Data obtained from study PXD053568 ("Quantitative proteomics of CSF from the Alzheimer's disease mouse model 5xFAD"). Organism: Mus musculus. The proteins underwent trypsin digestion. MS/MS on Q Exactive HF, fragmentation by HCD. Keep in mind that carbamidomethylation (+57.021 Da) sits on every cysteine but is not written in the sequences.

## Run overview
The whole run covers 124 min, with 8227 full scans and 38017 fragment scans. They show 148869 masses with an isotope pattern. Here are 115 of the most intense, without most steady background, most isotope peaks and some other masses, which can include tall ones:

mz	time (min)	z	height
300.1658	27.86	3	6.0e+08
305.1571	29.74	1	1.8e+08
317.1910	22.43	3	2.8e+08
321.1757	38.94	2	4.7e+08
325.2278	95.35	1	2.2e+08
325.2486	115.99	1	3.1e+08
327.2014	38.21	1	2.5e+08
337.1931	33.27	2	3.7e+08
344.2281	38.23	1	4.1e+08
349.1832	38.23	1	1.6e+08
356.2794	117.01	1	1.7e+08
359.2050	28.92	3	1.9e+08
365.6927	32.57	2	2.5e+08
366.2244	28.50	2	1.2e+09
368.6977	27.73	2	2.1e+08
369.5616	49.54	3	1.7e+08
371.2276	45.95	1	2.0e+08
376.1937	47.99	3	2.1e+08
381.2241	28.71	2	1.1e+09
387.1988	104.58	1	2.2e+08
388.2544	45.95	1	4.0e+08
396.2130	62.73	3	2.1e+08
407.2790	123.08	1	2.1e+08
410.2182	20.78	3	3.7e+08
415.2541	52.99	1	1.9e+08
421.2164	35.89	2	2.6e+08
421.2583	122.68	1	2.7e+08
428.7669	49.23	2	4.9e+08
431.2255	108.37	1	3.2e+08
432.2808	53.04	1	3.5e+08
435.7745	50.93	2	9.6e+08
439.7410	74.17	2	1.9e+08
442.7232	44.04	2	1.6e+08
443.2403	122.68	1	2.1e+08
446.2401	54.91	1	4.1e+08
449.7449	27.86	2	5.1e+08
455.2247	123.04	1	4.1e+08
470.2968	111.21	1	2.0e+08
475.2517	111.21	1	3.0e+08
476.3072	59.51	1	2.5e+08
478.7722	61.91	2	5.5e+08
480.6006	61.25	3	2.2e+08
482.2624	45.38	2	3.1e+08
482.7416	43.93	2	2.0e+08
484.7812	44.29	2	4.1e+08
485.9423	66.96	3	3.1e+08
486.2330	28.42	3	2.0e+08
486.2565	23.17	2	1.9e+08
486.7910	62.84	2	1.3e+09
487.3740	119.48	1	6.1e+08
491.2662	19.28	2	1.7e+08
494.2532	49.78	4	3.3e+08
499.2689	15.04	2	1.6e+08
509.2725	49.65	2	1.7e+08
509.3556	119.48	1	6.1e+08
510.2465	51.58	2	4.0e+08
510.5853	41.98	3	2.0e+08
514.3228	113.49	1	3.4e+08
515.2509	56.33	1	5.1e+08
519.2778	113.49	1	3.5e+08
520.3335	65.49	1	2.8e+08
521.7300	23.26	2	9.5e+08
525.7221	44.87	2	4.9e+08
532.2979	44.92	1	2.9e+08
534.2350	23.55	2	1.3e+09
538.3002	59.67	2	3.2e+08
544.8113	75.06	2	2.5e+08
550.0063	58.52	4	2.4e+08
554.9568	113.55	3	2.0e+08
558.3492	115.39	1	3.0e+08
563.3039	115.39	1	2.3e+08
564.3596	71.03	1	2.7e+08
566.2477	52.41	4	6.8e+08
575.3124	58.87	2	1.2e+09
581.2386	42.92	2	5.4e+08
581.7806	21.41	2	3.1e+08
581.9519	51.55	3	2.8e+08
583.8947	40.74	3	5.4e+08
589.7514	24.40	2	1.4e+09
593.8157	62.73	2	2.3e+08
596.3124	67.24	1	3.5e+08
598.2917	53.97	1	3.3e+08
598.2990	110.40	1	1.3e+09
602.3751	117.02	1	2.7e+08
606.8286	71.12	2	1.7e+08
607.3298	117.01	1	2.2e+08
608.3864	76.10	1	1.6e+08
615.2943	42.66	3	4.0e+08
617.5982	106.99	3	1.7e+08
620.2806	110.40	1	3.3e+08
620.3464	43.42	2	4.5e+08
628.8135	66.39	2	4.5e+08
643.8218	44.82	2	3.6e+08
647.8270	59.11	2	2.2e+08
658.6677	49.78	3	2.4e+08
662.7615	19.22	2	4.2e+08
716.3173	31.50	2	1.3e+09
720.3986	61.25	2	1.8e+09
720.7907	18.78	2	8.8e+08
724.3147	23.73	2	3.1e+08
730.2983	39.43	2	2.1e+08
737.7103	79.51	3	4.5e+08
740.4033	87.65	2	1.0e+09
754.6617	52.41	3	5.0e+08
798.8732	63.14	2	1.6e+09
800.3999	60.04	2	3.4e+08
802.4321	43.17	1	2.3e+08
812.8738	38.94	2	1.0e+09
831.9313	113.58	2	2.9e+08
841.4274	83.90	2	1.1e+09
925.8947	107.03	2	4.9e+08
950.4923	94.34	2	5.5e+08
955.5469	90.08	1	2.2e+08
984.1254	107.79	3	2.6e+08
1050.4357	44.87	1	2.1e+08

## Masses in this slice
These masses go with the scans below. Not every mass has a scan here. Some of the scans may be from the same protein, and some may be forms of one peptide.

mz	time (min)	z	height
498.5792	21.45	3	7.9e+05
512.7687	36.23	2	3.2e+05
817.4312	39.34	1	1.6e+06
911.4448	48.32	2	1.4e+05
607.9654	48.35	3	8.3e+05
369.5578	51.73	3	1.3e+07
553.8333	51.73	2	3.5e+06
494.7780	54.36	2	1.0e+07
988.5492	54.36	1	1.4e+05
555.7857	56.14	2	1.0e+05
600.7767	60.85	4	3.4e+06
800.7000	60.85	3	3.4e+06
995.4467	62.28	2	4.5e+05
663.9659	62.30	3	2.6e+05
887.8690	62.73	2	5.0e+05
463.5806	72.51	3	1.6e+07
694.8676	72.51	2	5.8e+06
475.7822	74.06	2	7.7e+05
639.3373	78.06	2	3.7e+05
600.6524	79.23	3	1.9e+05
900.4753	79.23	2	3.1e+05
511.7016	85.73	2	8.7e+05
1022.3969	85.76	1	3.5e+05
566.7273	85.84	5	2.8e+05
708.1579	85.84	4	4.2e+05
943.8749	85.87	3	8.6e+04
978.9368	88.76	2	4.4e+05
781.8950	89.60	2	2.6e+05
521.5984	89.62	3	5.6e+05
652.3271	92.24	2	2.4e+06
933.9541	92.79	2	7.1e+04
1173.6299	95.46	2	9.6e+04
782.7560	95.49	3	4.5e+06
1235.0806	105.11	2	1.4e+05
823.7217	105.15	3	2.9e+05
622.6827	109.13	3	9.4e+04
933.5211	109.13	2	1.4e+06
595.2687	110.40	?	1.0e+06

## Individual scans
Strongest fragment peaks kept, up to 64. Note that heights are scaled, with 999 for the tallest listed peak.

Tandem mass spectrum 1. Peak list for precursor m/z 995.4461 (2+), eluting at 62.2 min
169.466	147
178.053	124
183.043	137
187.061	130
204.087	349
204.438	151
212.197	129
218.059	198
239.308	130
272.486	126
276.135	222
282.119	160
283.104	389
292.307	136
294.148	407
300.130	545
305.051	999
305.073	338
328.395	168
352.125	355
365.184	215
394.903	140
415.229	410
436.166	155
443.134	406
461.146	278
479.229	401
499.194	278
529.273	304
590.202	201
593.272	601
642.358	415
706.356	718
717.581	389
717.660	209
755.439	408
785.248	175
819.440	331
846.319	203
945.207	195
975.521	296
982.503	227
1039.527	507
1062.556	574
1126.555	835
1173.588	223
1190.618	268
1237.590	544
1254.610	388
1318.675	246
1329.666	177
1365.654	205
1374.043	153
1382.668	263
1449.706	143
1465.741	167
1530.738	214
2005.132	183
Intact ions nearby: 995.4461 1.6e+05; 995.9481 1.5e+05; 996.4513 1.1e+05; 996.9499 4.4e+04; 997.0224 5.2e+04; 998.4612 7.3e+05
Peak annotations:
ion	m/z
y2 +M(ox)K	294.148
y3 +A	365.184
y4 +N	479.229
y5 +N	593.272
y6 +L	706.356
y7 +L	819.440
y8 +Y	982.503
y9 +G	1039.527
y10 +S	1126.555
y11 +Q	1254.610
y12 +Q	1382.668
b4	461.146
y2-H2O	276.135
y4-CH4SO	415.229
y5-CH4SO	529.273
y6-CH4SO	642.358
y7-CH4SO	755.439
y9-CH4SO	975.521
y10-CH4SO	1062.556
y11-CH4SO	1190.618
y11-NH3	1237.590
y12-CH4SO	1318.675
y12-NH3	1365.654
y13-CH4SO	1465.741
b3-H2O	283.104
b4-H2O	443.134
b5-H2O	590.202
b7-H2O	846.319
int GC	218.059
int NNA	300.130
int CFQ	436.166
Match: ENGCFQQSGYLLNNAM(ox)K, 0.99

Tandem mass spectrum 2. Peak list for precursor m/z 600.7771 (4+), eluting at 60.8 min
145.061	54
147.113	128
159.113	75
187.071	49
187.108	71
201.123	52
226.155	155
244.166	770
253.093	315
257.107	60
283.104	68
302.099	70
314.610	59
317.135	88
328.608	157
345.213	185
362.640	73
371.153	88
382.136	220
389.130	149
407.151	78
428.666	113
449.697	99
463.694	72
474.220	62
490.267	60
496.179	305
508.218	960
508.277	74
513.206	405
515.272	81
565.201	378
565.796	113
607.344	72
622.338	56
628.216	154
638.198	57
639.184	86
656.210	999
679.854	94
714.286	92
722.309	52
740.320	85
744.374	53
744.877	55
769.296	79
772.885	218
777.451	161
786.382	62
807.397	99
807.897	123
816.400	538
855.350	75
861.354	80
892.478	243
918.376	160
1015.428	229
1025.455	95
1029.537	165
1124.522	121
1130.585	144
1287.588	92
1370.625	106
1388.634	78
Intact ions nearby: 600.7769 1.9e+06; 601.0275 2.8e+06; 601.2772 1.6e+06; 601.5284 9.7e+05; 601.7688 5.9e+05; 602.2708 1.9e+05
Peak annotations:
ion	m/z
y1 +K	147.113
y2 +P	244.166
y3 +T	345.213
y4 +Y	508.277
y5 +V	607.344
y7 +GI	777.451
y8 +N(deam)	892.478
y9 +H	1029.537
y9(2+)	515.272
y10 +T	1130.585
y10(2+)	565.796
y11(2+) +I	622.338
y12(2+) +D	679.854
y13(2+) +E	744.374
y14(2+) +G	772.885
y15(2+) +S	816.400
b2 +DH	253.093
b3 +E	382.136
b4 +N	496.179
b5 +C	656.210
b5(2+)	328.608
b6 +I	769.296
b7(2+) +S	428.666
y2-H2O	226.155
y4-H2O	490.267
y15-H2O(2+)	807.397
b5-H2O	638.198
b5-NH3	639.184
a5	628.216
int SG	145.061
int GE	187.071
int IS	201.123
int GED	302.099
int SGED	389.130
y13(2+)+i	744.877
y15-H2O(2+)+i	807.897
Match: DHENCISGEDITHN(deam)GIVYTPK, 0.99

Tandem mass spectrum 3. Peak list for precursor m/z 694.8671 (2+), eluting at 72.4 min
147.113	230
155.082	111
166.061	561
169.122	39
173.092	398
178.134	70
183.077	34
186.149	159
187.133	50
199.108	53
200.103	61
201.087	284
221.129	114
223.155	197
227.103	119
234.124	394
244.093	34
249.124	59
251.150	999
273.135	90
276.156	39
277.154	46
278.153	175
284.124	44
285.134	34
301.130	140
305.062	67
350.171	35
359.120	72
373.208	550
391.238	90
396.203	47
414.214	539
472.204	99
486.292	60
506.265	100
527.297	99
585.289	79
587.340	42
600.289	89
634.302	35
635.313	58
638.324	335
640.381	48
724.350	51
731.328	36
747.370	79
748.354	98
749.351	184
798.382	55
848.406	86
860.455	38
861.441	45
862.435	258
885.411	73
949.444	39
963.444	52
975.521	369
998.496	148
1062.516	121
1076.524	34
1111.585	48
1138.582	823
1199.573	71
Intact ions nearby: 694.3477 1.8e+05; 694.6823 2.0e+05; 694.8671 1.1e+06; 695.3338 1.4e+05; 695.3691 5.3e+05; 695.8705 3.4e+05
Peak annotations:
ion	m/z
y1 +K	147.113
y2 +M	278.153
y3 +I	391.238
y4 +D	506.265
y5 +E	635.313
y6 +N	749.351
y7 +L	862.435
y8 +L	975.521
y9 +Y	1138.582
y10(2+) +H	638.324
b2 +IH	251.150
b3 +Y	414.214
b4 +L	527.297
b5 +L	640.381
b8 +NED	998.496
b9 +I	1111.585
b3-H2O	396.203
a2	223.155
int NE	244.093
int HY-CO	273.135
int YL	277.154
int HY	301.130
int NED	359.120
int LNED	472.204
Match: IHYLLNEDIMK, 0.99

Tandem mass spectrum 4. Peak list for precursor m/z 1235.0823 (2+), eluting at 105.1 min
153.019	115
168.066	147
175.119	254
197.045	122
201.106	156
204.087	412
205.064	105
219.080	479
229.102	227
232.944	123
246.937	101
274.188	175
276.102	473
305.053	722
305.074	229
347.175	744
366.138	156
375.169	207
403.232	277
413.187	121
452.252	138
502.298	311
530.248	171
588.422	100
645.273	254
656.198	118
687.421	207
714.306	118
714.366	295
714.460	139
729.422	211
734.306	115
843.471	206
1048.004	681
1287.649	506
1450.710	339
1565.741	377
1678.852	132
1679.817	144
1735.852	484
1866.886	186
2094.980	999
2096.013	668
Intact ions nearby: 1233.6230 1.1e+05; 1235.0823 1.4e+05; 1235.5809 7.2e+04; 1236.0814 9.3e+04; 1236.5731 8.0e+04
Peak annotations:
ion	m/z
y1 +R	175.119
y2 +V	274.188
y3 +E	403.232
y4 +V	502.298
y6 +QV	729.422
y7 +N	843.471
y11	1287.649
y12 +Y	1450.710
y13 +D	1565.741
y14 +L	1678.852
y15 +G	1735.852
y16 +M	1866.886
y18 +PM	2094.980
y18(2+)	1048.004
b2 +AM(ox)	219.080
b3 +G	276.102
b4 +V	375.169
b7 +PMM	734.306
a4	347.175
int PM-CO	201.106
int M(ox)G	205.064
int PM	229.102
int PMMGL	530.248
int PMMGLD	645.273
Match: AM(ox)GVPMMGLDYSDEINQVVEVR, 0.99

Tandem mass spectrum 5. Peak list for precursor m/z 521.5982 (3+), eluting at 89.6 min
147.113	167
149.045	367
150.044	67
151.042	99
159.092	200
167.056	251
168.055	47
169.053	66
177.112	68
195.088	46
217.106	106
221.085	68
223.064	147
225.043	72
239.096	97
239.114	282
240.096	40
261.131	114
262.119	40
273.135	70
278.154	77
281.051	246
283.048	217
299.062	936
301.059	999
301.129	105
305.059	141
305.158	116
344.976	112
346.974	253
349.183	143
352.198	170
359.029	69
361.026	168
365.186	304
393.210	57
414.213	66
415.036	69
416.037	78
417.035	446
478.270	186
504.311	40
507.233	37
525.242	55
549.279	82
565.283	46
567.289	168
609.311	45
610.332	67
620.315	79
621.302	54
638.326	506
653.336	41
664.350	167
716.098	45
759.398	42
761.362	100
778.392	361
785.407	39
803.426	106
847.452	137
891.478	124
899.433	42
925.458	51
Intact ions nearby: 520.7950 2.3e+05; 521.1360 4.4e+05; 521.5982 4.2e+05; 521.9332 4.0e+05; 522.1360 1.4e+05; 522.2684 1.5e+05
Peak annotations:
ion	m/z
y1 +K	147.113
y2 +M	278.154
y3 +S	365.186
y4 +L	478.270
y5 +W	664.350
y6 +N	778.392
y7 +F	925.458
b2 +TH	239.114
b3 +I	352.198
b5 +TN	567.289
b6 +A	638.326
b8 +FN	899.433
y6-NH3	761.362
b5-H2O	549.279
b6-H2O	620.315
b6-NH3	621.302
a6	610.332
int NWL	414.213
immonium W	159.092
Match: THITNAFNWLSMK, 0.99

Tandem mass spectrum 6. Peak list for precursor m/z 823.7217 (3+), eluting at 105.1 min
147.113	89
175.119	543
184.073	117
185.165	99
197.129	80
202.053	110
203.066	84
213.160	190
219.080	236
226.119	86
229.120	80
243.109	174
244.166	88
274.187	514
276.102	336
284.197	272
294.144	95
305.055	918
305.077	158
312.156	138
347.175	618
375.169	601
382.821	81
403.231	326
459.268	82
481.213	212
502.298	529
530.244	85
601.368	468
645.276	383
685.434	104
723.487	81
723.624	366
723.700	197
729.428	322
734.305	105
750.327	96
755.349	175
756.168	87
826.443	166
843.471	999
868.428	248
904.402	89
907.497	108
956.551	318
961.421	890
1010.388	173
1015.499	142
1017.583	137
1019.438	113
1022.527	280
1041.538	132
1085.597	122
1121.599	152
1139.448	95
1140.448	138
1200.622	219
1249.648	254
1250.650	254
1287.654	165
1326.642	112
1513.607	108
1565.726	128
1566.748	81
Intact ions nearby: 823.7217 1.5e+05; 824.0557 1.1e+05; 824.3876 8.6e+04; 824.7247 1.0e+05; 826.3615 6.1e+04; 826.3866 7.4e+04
The same neutral mass as scan 4, in a different charge state and at about the same time. Shared peaks include scan 4's b7, y1, y2, y3, y4, y6, y7 and y11.
Peak annotations:
ion	m/z
y1 +R	175.119
y2 +V	274.187
y3 +E	403.231
y4 +V	502.298
y5 +V	601.368
y6 +Q	729.428
y7 +N	843.471
y8 +I	956.551
y9 +E	1085.597
y10 +D	1200.622
y11 +S	1287.654
y15(2+)	868.428
b2 +AM(ox)	219.080
b3 +G	276.102
b4 +V	375.169
b7 +PMM	734.305
b9 +GL	904.402
b10 +D	1019.438
b14	1513.607
y7-NH3	826.443
a4	347.175
int VP	197.129
int SD	203.066
int LD	229.120
int NQ	243.109
int PMMGL	530.244
int PMMGLD	645.276
Match: AM(ox)GVPMMGLDYSDEINQVVEVR, 0.99

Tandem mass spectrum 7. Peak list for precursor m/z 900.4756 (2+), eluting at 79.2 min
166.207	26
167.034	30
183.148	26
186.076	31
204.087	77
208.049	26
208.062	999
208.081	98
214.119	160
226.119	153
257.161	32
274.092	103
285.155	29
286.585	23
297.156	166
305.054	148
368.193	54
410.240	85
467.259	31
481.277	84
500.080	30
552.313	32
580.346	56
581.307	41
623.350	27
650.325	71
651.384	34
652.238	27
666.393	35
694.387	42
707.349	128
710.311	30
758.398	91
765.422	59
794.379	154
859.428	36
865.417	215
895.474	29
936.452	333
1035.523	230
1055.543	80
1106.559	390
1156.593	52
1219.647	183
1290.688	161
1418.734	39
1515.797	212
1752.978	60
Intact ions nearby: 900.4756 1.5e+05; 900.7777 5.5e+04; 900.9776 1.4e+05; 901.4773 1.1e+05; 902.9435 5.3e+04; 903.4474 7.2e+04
Peak annotations:
ion	m/z
y6	650.325
y7 +G	707.349
y8 +S	794.379
y9 +A	865.417
y10 +A	936.452
y11 +V	1035.523
y12 +A	1106.559
y13 +L	1219.647
y14 +A	1290.688
y15 +Q	1418.734
y16 +P	1515.797
y16(2+)	758.398
b3 +GGV	214.119
b4 +A	285.155
b7 +PQA	581.307
b8 +L	694.387
b9 +A	765.422
a4	257.161
a8	666.393
int PQ	226.119
int APQ	297.156
int APQA	368.193
int PQAL	410.240
int PQALA	481.277
int PQALAV	580.346
Match: GGVAPQALAVAASGPGSSFR, 0.99

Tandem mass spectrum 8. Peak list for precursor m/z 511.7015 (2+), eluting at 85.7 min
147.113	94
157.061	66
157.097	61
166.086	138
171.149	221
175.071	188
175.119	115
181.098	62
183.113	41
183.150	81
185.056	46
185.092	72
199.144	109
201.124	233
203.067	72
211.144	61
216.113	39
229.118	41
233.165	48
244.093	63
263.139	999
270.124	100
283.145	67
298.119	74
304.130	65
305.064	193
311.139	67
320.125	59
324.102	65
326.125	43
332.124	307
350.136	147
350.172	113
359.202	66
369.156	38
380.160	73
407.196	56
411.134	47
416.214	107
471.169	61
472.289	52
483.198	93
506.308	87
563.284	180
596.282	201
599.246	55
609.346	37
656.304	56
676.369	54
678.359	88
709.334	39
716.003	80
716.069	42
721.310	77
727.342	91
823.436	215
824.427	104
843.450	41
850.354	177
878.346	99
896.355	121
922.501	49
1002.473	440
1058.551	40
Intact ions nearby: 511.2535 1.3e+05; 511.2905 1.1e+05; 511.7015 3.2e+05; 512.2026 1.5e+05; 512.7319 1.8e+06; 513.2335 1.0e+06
Peak annotations:
ion	m/z
y1 +F	166.086
y2 +P	263.139
y3 +S	350.172
b2 +DS	203.067
b3 +F	350.136
b2-H2O	185.056
b3-H2O	332.124
a2	175.071
int YCS	411.134
int FYC	471.169
Match: DSFYCSPF, 0.98

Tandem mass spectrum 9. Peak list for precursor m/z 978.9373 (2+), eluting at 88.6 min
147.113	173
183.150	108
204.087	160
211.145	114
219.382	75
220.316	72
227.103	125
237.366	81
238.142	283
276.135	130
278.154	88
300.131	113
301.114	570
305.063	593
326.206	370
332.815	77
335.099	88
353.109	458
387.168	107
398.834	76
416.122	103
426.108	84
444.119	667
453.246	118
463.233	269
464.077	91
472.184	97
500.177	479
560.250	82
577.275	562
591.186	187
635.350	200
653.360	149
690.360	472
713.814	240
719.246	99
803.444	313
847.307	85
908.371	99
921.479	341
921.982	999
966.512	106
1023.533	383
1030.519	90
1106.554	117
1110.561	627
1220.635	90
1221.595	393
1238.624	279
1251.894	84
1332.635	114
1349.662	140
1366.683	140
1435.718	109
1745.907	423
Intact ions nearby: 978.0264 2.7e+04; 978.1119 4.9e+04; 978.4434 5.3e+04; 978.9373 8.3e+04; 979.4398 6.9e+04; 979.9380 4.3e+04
Peak annotations:
ion	m/z
y1 +K	147.113
y2 +M	278.154
y4 +NA	463.233
y5 +N	577.275
y6 +L	690.360
y7 +L	803.444
y8 +Y	966.512
y9 +G	1023.533
y10 +S	1110.561
y11 +Q	1238.624
y12 +Q	1366.683
b4	444.119
b5 +F	591.186
b6 +Q	719.246
b7 +Q	847.307
y5-NH3	560.250
y11-NH3	1221.595
y12-NH3	1349.662
b4-H2O	426.108
a4	416.122
int FQ	276.135
int NNA	300.131
Match: EN(-nh3)GCFQQSGYLLNNAMK, 0.70

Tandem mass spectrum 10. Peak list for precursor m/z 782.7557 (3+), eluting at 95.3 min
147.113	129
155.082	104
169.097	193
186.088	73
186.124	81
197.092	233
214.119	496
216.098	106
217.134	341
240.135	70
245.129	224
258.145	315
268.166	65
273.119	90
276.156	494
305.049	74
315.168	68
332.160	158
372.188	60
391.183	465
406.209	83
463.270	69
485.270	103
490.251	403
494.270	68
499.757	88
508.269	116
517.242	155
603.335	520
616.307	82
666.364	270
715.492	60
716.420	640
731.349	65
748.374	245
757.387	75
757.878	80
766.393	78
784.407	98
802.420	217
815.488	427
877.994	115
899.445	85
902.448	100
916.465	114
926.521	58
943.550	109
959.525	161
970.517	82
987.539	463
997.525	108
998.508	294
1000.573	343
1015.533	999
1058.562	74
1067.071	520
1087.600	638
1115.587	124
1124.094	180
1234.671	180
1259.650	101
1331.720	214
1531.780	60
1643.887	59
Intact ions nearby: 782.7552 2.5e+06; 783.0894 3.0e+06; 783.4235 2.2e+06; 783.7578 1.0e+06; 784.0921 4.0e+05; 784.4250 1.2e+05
Peak annotations:
ion	m/z
y1 +K	147.113
y2 +E	276.156
y3 +D	391.183
y4 +V	490.251
y5 +L	603.335
y6 +L	716.420
y7 +V	815.488
y8 +Q	943.550
y9 +G	1000.573
y10 +S	1087.600
y11 +F	1234.671
y12 +P	1331.720
y12(2+)	666.364
y16(2+)	877.994
y17(2+) +Y	959.525
y19(2+) +TN	1067.071
y20(2+) +N	1124.094
b2 +VN	214.119
b3 +T	315.168
b6 +NYR	748.374
b8 +PG	902.448
b9 +L	1015.533
b9(2+)	508.269
b11 +PF	1259.650
b14(2+) +SGQ	766.393
y2-H2O	258.145
y8-NH3	926.521
y8-H2O(2+)	463.270
y19-NH3(2+)	1058.562
y20-NH3(2+)	1115.587
b2-NH3	197.092
b6-NH3	731.349
b9-H2O	997.525
b9-NH3	998.508
b9-NH3(2+)	499.757
b14-H2O(2+)	757.387
b14-NH3(2+)	757.878
a2	186.124
a9	987.539
int PG	155.082
int GQ	186.088
int NT	216.098
int PF-CO	217.134
int PF	245.129
int PGL	268.166
int SGQ	273.119
int PFS	332.160
int SGQV	372.188
int PFSGQ	517.242
int PFSGQV	616.307
Match: VNTNYRPGLPFSGQVLLVDEK, 0.99

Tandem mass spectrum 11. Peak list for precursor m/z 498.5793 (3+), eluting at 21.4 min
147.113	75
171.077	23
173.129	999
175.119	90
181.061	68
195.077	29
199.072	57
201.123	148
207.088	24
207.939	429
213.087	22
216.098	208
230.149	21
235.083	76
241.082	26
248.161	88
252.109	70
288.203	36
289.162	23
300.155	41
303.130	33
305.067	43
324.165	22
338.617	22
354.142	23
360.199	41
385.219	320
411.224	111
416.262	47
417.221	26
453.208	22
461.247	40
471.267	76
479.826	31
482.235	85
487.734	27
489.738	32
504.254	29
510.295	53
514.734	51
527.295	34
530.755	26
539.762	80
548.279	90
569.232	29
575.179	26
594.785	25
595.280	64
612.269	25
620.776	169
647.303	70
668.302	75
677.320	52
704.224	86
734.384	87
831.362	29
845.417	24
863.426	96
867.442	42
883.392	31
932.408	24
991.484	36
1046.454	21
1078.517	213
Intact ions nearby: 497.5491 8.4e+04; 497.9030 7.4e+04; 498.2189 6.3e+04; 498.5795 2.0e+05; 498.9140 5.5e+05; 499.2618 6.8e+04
Peak annotations:
ion	m/z
y1 +K	147.113
y2 +T	248.161
y3 +Y	411.224
y4 +V	510.295
y6 +SH	734.384
y7 +E	863.426
y8 +Q	991.484
y9 +S	1078.517
y9(2+)	539.762
y11(2+) +SQ	647.303
b2 +SI	201.123
y2-H2O	230.149
y7-H2O	845.417
y8-NH3(2+)	487.734
y9-H2O(2+)	530.755
y10-H2O(2+)	594.785
y10-NH3(2+)	595.280
a2	173.129
int SQ	216.098
int SQS	303.130
int SHV	324.165
int ESH	354.142
int ESHV	453.208
Match: SISQSQESHVYTK, 0.99

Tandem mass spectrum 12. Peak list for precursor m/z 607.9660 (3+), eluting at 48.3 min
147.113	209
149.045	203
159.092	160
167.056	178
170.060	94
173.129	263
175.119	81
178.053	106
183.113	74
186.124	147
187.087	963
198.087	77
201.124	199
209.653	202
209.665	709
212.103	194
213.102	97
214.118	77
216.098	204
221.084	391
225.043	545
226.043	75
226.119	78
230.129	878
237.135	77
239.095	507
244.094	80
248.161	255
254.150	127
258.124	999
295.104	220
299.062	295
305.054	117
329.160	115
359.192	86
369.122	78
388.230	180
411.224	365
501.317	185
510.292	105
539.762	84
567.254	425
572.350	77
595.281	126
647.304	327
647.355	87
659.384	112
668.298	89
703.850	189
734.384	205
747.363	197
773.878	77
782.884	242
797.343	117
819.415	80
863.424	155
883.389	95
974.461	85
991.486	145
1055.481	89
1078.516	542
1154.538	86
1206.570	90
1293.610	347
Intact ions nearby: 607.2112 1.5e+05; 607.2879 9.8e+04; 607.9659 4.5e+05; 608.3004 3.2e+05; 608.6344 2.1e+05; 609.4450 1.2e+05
Relative to scan 11, the neutral mass is about 328.16 Da heavier. Shared peaks include that scan's y3, y4, y6, y7, y8, y9, y9(2+) and y11(2+).
Peak annotations:
ion	m/z
y1 +K	147.113
y2 +T	248.161
y3 +Y	411.224
y4 +V	510.292
y5 +H	647.355
y6 +S	734.384
y7 +E	863.424
y8 +Q	991.486
y9 +S	1078.516
y9(2+)	539.762
y10 +Q	1206.570
y11 +S	1293.610
y11(2+)	647.304
y12(2+) +I	703.850
y13(2+) +S	747.363
y14(2+) +A	782.884
b2 +AW	258.124
b3 +A	329.160
y8-NH3	974.461
y10-NH3(2+)	595.281
y14-H2O(2+)	773.878
a2	230.129
int SI-CO	173.129
int SI-H2O	183.113
int SQ-H2O	198.087
int SI	201.124
int SQ	216.098
int HV	237.135
int ASIS	359.192
immonium W	159.092
Match: AWASISQSQESHVYTK, 0.99

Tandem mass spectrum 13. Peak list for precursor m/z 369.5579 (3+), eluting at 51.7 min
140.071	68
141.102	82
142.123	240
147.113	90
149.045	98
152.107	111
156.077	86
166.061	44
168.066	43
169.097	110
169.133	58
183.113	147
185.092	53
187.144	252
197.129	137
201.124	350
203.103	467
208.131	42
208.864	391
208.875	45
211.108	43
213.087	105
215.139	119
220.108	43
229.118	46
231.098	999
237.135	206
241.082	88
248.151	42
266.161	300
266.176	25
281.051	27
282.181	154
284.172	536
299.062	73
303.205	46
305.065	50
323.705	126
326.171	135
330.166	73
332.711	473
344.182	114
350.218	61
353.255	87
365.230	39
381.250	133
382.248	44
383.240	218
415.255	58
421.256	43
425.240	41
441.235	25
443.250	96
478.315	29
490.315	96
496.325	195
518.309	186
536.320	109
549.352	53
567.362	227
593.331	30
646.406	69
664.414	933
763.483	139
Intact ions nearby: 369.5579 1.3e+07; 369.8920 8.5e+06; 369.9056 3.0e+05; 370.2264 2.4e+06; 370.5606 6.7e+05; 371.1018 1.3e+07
Peak annotations:
ion	m/z
y1 +K	147.113
y2 +H	284.172
y3 +V	383.240
y4 +L	496.325
y5 +A	567.362
y6 +P	664.414
y6(2+)	332.711
y7 +V	763.483
y7(2+)	382.248
b2 +LT	215.139
b3 +E	344.182
b4 +V	443.250
y2-H2O	266.161
y3-H2O	365.230
y4-H2O	478.315
b2-H2O	197.129
b3-H2O	326.171
b4-H2O	425.240
b6-H2O	593.331
a2	187.144
a4	415.255
int PAL	282.181
int TEV	330.166
int LVH	350.218
int VPAL	381.250
int ALVH	421.256
int PALVH	518.309
Match: LTEVPALVHK, 0.99

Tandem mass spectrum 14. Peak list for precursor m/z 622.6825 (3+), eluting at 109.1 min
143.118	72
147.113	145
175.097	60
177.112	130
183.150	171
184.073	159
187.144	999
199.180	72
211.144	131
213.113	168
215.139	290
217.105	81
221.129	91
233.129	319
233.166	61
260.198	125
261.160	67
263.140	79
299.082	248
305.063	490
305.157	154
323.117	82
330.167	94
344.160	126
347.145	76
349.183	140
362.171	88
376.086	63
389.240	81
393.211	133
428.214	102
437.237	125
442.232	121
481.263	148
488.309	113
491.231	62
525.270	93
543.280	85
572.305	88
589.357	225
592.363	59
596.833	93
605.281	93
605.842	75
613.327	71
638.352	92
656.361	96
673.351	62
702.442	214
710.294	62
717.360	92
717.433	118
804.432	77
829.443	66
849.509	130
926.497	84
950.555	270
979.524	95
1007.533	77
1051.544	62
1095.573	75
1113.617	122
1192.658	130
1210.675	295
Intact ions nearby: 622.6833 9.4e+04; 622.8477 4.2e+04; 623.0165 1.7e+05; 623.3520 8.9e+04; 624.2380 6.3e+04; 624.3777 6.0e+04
Peak annotations:
ion	m/z
y1 +K	147.113
y2 +I	260.198
y3 +E	389.240
y4 +V	488.309
y5 +T	589.357
y6 +I	702.442
y7 +F	849.509
y8 +T	950.555
y9 +Y	1113.617
y10 +P	1210.675
y10(2+)	605.842
b2 +TI	215.139
b6	543.280
b7 +L	656.361
y10-H2O	1192.658
y10-H2O(2+)	596.833
b5-H2O	428.214
b6-H2O	525.270
b7-H2O	638.352
a2	187.144
int PL-CO	183.150
int PL	211.144
int FI-CO	233.166
int FI	261.160
int TVE	330.167
int PYT-H2O	344.160
int PYT	362.171
int PLPYT	572.305
Match: TISGSPLPYTFITVEIK, 0.99

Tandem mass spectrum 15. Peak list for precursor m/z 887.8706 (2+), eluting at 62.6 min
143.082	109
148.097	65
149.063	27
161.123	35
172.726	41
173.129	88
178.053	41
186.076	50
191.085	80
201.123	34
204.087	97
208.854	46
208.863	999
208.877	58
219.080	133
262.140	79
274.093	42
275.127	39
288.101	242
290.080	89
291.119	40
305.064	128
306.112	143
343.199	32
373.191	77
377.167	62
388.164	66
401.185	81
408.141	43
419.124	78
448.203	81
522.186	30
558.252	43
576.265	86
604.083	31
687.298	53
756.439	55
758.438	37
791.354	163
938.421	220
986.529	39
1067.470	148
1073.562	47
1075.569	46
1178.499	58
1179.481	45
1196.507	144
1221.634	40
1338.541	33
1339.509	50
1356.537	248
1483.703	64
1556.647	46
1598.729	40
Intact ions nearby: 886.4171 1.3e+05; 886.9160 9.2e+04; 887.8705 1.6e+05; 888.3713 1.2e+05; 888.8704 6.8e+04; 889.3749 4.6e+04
Peak annotations:
ion	m/z
y2 +DK	262.140
y3 +D	377.167
y4 +A	448.203
y5 +Q	576.265
y7 +SQ	791.354
y8 +F	938.421
y9 +E	1067.470
y10 +E	1196.507
y11 +C	1356.537
y13 +SI	1556.647
b2 +SM	219.080
b3 +S	306.112
y5-H2O	558.252
y6-NH3	687.298
y10-H2O	1178.499
y10-NH3	1179.481
y11-NH3	1339.509
b3-H2O	288.101
b4-H2O	401.185
a2	191.085
int SI-CO	173.129
int SI	201.123
int CE	290.080
int CEE	419.124
Match: SMSICEEFSQQADDK, 0.99

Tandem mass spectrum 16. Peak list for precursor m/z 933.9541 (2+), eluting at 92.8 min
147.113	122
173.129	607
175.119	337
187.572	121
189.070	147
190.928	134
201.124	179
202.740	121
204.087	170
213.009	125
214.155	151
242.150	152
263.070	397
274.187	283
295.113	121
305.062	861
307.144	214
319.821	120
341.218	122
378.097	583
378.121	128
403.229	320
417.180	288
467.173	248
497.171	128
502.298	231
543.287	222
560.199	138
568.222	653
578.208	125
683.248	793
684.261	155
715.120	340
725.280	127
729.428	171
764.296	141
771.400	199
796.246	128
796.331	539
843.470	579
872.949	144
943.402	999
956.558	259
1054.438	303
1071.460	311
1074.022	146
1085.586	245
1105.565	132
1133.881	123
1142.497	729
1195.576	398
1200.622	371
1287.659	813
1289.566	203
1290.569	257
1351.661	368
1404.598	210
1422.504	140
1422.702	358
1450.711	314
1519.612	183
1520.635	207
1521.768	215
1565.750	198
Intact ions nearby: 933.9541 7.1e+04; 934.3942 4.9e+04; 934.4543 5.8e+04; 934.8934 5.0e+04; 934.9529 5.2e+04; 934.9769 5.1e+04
Compared with scan 6, this peptide measures about 602.25 Da lighter. Recurring here: scan 6's y3, y4, y6, y7, y8, y9, y10 and y11. Shifted by that mass: scan 6's b10 to 417.180 (b4 here).
Peak annotations:
ion	m/z
y1 +R	175.119
y2 +V	274.187
y3 +E	403.229
y4 +V	502.298
y6 +QV	729.428
y7 +N	843.470
y8 +I	956.558
y9 +E	1085.586
y10 +D	1200.622
y11 +S	1287.659
y12 +Y	1450.711
y13 +D	1565.750
b2 +MG	189.070
b4 +LD	417.180
b7-H2O	764.296
Match: MGLDYSDEINQVVEVR, 0.99

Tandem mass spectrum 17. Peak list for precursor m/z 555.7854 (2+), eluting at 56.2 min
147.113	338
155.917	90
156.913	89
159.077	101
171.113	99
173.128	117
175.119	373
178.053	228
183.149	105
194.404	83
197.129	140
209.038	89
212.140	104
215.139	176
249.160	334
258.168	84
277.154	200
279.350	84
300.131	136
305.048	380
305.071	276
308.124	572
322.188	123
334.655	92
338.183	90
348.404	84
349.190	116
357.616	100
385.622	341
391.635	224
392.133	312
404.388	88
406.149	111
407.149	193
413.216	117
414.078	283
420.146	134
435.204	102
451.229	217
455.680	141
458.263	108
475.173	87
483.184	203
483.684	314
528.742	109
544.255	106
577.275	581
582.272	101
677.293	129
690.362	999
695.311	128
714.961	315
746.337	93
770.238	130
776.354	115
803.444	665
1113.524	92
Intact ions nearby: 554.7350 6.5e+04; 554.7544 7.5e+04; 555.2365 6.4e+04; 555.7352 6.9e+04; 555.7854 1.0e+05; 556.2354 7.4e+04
Peak annotations:
ion	m/z
y1 +K	147.113
y3 +AM	349.190
y5 +NN	577.275
y6 +L	690.362
y7 +L	803.444
b3 +SGY	308.124
int NNA	300.131
int LNNA	413.216
Match: SGYLLNNAMK, 0.99

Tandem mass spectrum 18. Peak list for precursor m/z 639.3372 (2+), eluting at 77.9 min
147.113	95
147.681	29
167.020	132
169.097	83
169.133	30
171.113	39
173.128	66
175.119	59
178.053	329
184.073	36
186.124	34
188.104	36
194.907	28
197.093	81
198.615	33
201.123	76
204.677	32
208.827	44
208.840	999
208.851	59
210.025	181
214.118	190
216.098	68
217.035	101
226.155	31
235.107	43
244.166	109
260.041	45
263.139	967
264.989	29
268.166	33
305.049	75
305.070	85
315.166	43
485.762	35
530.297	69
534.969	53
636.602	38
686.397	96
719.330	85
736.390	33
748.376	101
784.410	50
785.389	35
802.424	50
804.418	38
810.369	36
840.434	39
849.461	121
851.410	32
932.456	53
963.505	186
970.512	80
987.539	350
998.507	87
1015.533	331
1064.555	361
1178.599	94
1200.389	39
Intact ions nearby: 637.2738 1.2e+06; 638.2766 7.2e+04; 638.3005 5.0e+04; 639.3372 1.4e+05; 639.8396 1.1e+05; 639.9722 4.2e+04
Relative to scan 10, the neutral mass is about 1068.59 Da lighter. Shared peaks include that scan's b2, b3, b6 and b9. Moved by the same mass: that scan's y12 to 263.139 (y2 here).
Peak annotations:
ion	m/z
y2 +PF	263.139
y5 +PGL	530.297
y6 +R	686.397
y7 +Y	849.461
y8 +N	963.505
y9 +T	1064.555
y10 +N	1178.599
b2 +VN	214.118
b3 +T	315.166
b6 +NYR	748.376
b9 +PGL	1015.533
b2-NH3	197.093
b9-NH3	998.507
a2	186.124
a9	987.539
int GL	171.113
int NT-CO	188.104
int NT	216.098
int PGL	268.166
Match: VNTNYRPGLPF, 0.99

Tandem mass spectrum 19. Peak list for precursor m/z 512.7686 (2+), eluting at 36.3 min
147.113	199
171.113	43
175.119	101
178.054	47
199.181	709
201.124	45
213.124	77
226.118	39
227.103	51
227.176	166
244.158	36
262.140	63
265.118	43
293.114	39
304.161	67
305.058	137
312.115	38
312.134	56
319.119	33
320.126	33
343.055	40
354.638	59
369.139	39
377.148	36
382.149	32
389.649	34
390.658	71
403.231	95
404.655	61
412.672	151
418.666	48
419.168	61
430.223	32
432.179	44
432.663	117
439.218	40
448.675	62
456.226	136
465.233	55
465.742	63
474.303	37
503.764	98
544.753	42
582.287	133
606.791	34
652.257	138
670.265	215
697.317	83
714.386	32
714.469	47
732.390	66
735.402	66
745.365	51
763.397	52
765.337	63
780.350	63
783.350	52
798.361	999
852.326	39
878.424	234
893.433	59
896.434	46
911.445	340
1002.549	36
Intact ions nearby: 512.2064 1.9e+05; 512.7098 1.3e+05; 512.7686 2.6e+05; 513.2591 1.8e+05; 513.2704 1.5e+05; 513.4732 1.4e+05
Peak annotations:
ion	m/z
y1 +K	147.113
y2 +D	262.140
y6	697.317
y7 +T	798.361
y8 +L	911.445
y8(2+)	456.226
b2 +LL	227.176
b4 +TD(na)	465.233
b7 +QAV	763.397
b8 +D	878.424
y7-H2O	780.350
y8-H2O	893.433
a2	199.181
a7	735.402
p-H2O(2+)	503.764
int AV	171.113
Match: LLTDQAVDK plus a sodium ion in place of a proton (+21.982 Da), site not determined, 0.90

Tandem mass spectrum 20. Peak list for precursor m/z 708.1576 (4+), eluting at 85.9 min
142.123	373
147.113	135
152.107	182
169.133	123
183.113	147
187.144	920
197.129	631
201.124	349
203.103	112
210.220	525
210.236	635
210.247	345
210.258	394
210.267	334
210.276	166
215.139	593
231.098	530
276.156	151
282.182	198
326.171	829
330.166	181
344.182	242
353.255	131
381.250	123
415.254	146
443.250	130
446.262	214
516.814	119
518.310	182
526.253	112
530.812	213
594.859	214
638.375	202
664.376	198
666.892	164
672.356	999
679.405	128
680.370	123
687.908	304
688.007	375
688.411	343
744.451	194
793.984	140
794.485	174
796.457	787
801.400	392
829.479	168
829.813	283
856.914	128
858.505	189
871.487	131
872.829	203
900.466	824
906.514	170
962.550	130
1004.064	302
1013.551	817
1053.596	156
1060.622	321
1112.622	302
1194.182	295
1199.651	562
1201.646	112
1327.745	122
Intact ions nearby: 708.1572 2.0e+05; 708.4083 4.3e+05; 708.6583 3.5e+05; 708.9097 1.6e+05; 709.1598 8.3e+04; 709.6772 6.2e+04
Compared with scan 13, this peptide measures about 1722.95 Da heavier. The peaks in common include scan 13's b2, b3, b4 and y1. Moved by the same mass, divided by the ion's charge: scan 13's y6(2+) to 1194.182 (y22(2+) here).
Peak annotations:
ion	m/z
y1 +K	147.113
y2 +E	276.156
y4 +GI	446.262
y6 +PE	672.356
y7 +E	801.400
y8 +V	900.466
y9 +I	1013.551
y10 +V	1112.622
y11 +S	1199.651
y12 +K	1327.745
y12(2+)	664.376
y16(2+)	871.487
y18(2+) +HK	1004.064
y19(2+) +V	1053.596
y22(2+) +PAL	1194.182
y22(3+)	796.457
y23(3+) +V	829.479
b2 +LT	215.139
b3 +E	344.182
b4 +V	443.250
b2-H2O	197.129
b3-H2O	326.171
a2	187.144
a4	415.254
int TV-H2O	183.113
int TV	201.124
int TE-CO	203.103
int TE	231.098
int PAL	282.182
int TEV	330.166
int VPAL	381.250
int PALVH	518.310
int PEGIE	526.253
y23(3+)+i	829.813
Match: LTEVPALVHKDTVVKSVIVEPEGIEK, 0.99

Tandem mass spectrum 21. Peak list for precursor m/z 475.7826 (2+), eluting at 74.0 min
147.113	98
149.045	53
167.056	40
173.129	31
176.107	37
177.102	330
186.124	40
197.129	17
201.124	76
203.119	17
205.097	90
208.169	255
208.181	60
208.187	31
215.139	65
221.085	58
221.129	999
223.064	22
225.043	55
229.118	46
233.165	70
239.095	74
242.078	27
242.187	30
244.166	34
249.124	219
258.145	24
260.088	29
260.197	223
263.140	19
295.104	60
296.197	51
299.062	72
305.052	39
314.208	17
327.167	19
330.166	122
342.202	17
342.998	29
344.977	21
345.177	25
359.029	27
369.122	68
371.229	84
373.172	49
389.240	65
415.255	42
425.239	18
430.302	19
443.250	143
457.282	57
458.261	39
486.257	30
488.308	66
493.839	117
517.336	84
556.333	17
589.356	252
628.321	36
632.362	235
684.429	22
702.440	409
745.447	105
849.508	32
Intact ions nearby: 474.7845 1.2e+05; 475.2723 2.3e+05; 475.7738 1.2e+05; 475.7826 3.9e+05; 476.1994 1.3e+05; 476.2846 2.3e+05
Against scan 14, this peptide measures about 915.48 Da lighter. Shared peaks include that scan's y1, y2, y3, y4, y5, y6 and y7.
Peak annotations:
ion	m/z
y1 +K	147.113
y2 +I	260.197
y3 +E	389.240
y4 +V	488.308
y5 +T	589.356
y6 +I	702.440
y7 +F	849.508
b2 +TF	249.124
y2-H2O	242.187
y3-H2O	371.229
y6-H2O	684.429
a2	221.129
int TV-CO	173.129
int IT-H2O	197.129
int TV	201.124
int IT	215.139
int VE	229.118
int ITV-H2O	296.197
int ITV	314.208
int TVE	330.166
int VEI	342.202
int ITVE	443.250
Match: TFITVEIK, 0.99

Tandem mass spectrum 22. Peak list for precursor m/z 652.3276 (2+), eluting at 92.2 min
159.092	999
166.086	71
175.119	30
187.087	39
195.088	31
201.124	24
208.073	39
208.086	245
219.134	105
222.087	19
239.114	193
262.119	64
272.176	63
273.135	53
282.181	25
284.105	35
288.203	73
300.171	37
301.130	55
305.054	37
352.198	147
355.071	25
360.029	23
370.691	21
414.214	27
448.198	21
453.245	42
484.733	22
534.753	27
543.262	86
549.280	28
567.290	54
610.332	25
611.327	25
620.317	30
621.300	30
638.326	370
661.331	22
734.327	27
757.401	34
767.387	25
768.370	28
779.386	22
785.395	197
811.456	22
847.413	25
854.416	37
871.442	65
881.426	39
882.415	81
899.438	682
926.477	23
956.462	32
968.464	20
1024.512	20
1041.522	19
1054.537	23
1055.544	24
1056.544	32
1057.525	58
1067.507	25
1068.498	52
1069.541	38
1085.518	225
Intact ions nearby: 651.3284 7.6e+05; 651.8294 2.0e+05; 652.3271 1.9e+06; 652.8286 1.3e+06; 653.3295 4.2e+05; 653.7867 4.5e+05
Compared with scan 5, this peptide measures about 259.13 Da lighter. Shared peaks include scan 5's b2, b3, b5, b6 and b8. Shifted by that mass: that scan's y4 to 219.134 (y2 here).
Peak annotations:
ion	m/z
y2 +LS	219.134
b2 +TH	239.114
b3 +I	352.198
b4 +T	453.245
b5 +N	567.290
b6 +A	638.326
b7 +F	785.395
b8 +N	899.438
b9 +W	1085.518
b9(2+)	543.262
y2-H2O	201.124
b5-H2O	549.280
b6-H2O	620.317
b6-NH3	621.300
b7-H2O	767.387
b7-NH3	768.370
b8-H2O	881.426
b8-NH3	882.415
b9-H2O	1067.507
b9-NH3	1068.498
b9-NH3(2+)	534.753
a6	610.332
a7	757.401
a8	871.442
a9	1057.525
int FN	262.119
int WL-CO	272.176
int NW-CO	273.135
int WL	300.171
int NW	301.130
int NWL	414.214
int FNW	448.198
immonium W	159.092
Match: THITNAFNWLS, 0.99

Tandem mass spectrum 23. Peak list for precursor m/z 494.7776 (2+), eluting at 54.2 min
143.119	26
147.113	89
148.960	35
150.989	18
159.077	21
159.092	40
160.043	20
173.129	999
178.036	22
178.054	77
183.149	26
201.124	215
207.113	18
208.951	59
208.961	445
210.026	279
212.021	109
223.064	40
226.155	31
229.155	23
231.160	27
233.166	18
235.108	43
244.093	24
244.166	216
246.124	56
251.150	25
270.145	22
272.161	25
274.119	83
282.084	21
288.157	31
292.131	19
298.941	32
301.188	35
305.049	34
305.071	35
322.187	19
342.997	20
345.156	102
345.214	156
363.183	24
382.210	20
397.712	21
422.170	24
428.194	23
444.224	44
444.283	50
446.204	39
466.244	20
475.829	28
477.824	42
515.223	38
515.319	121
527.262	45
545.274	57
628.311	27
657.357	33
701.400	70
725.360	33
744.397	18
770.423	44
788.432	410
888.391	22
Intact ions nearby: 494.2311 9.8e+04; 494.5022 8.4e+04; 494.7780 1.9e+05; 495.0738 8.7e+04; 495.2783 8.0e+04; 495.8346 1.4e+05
Peak annotations:
ion	m/z
y1 +K	147.113
y2 +P	244.166
y3 +T	345.214
y4 +V	444.283
y5 +A	515.319
y6 +W	701.400
y7 +S	788.432
b2 +TV	201.124
b3 +S	288.157
b5 +WA	545.274
y2-H2O	226.155
y7-H2O	770.423
b3-H2O	270.145
b5-H2O	527.262
a2	173.129
int SW-CO	246.124
int AVT	272.161
int SW	274.119
int SWA	345.156
int VSWA	444.224
immonium W	159.092
Match: TVSWAVTPK, 0.99

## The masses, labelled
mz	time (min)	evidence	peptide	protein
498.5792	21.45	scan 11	SISQSQESHVYTK	Pzp
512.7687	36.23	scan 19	LLTDQAVDK and a sodium ion in place of a proton (+21.982 Da), position not fixed by the fragments	Pzp
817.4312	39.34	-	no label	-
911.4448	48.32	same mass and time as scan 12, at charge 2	AWASISQSQESHVYTK	Pzp
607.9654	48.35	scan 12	AWASISQSQESHVYTK	Pzp
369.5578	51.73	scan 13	LTEVPALVHK	Pzp
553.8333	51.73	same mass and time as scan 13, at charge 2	LTEVPALVHK	Pzp
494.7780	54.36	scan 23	TVSWAVTPK	Pzp
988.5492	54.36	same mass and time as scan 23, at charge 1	TVSWAVTPK	Pzp
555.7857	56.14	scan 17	SGYLLNNAMK	Pzp
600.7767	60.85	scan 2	DHENCISGEDITHN(deam)GIVYTPK	Pzp
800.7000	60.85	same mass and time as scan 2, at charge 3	DHENCISGEDITHN(deam)GIVYTPK	Pzp
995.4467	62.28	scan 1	ENGCFQQSGYLLNNAM(ox)K	Pzp
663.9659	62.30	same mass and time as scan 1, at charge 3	ENGCFQQSGYLLNNAM(ox)K	Pzp
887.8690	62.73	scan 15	SMSICEEFSQQADDK	Pzp
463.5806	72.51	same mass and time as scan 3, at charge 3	IHYLLNEDIMK	Pzp
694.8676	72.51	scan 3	IHYLLNEDIMK	Pzp
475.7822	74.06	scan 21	TFITVEIK	Pzp
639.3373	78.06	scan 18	VNTNYRPGLPF	Pzp
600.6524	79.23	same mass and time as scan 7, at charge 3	GGVAPQALAVAASGPGSSFR	Pzp
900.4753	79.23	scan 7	GGVAPQALAVAASGPGSSFR	Pzp
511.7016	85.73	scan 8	DSFYCSPF	Pzp
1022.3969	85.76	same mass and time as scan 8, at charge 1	DSFYCSPF	Pzp
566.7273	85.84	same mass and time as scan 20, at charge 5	LTEVPALVHKDTVVKSVIVEPEGIEK	Pzp
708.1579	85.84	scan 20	LTEVPALVHKDTVVKSVIVEPEGIEK	Pzp
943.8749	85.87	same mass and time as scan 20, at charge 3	LTEVPALVHKDTVVKSVIVEPEGIEK	Pzp
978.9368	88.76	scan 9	EN(-nh3)GCFQQSGYLLNNAMK (uncertain)	Pzp, if the peptide is right
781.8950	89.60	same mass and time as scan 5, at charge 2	THITNAFNWLSMK	Pzp
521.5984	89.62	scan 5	THITNAFNWLSMK	Pzp
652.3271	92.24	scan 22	THITNAFNWLS	Pzp
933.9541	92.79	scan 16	MGLDYSDEINQVVEVR	Pzp
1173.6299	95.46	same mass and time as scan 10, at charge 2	VNTNYRPGLPFSGQVLLVDEK	Pzp
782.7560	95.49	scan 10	VNTNYRPGLPFSGQVLLVDEK	Pzp
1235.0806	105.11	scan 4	AM(ox)GVPMMGLDYSDEINQVVEVR	Pzp
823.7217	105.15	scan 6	AM(ox)GVPMMGLDYSDEINQVVEVR	Pzp
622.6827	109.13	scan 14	TISGSPLPYTFITVEIK	Pzp
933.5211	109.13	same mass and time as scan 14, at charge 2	TISGSPLPYTFITVEIK	Pzp
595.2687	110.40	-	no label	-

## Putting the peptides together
- Scans 1, 2, 3, 4, 5, 6, 7, 8, 10, 11, 12, 13, 14, 15, 16, 17, 18, 19, 20, 21, 22 and 23: 21 peptides of Pregnancy zone protein (Pzp, Q61838). These scans cover residues 73-106, 282-296, 354-374, 477-487, 638-658, 699-740, 867-875, 899-924, 1074-1086, 1089-1105 and 1144-1159 of its 1495 residues. Scan 9 may belong here too.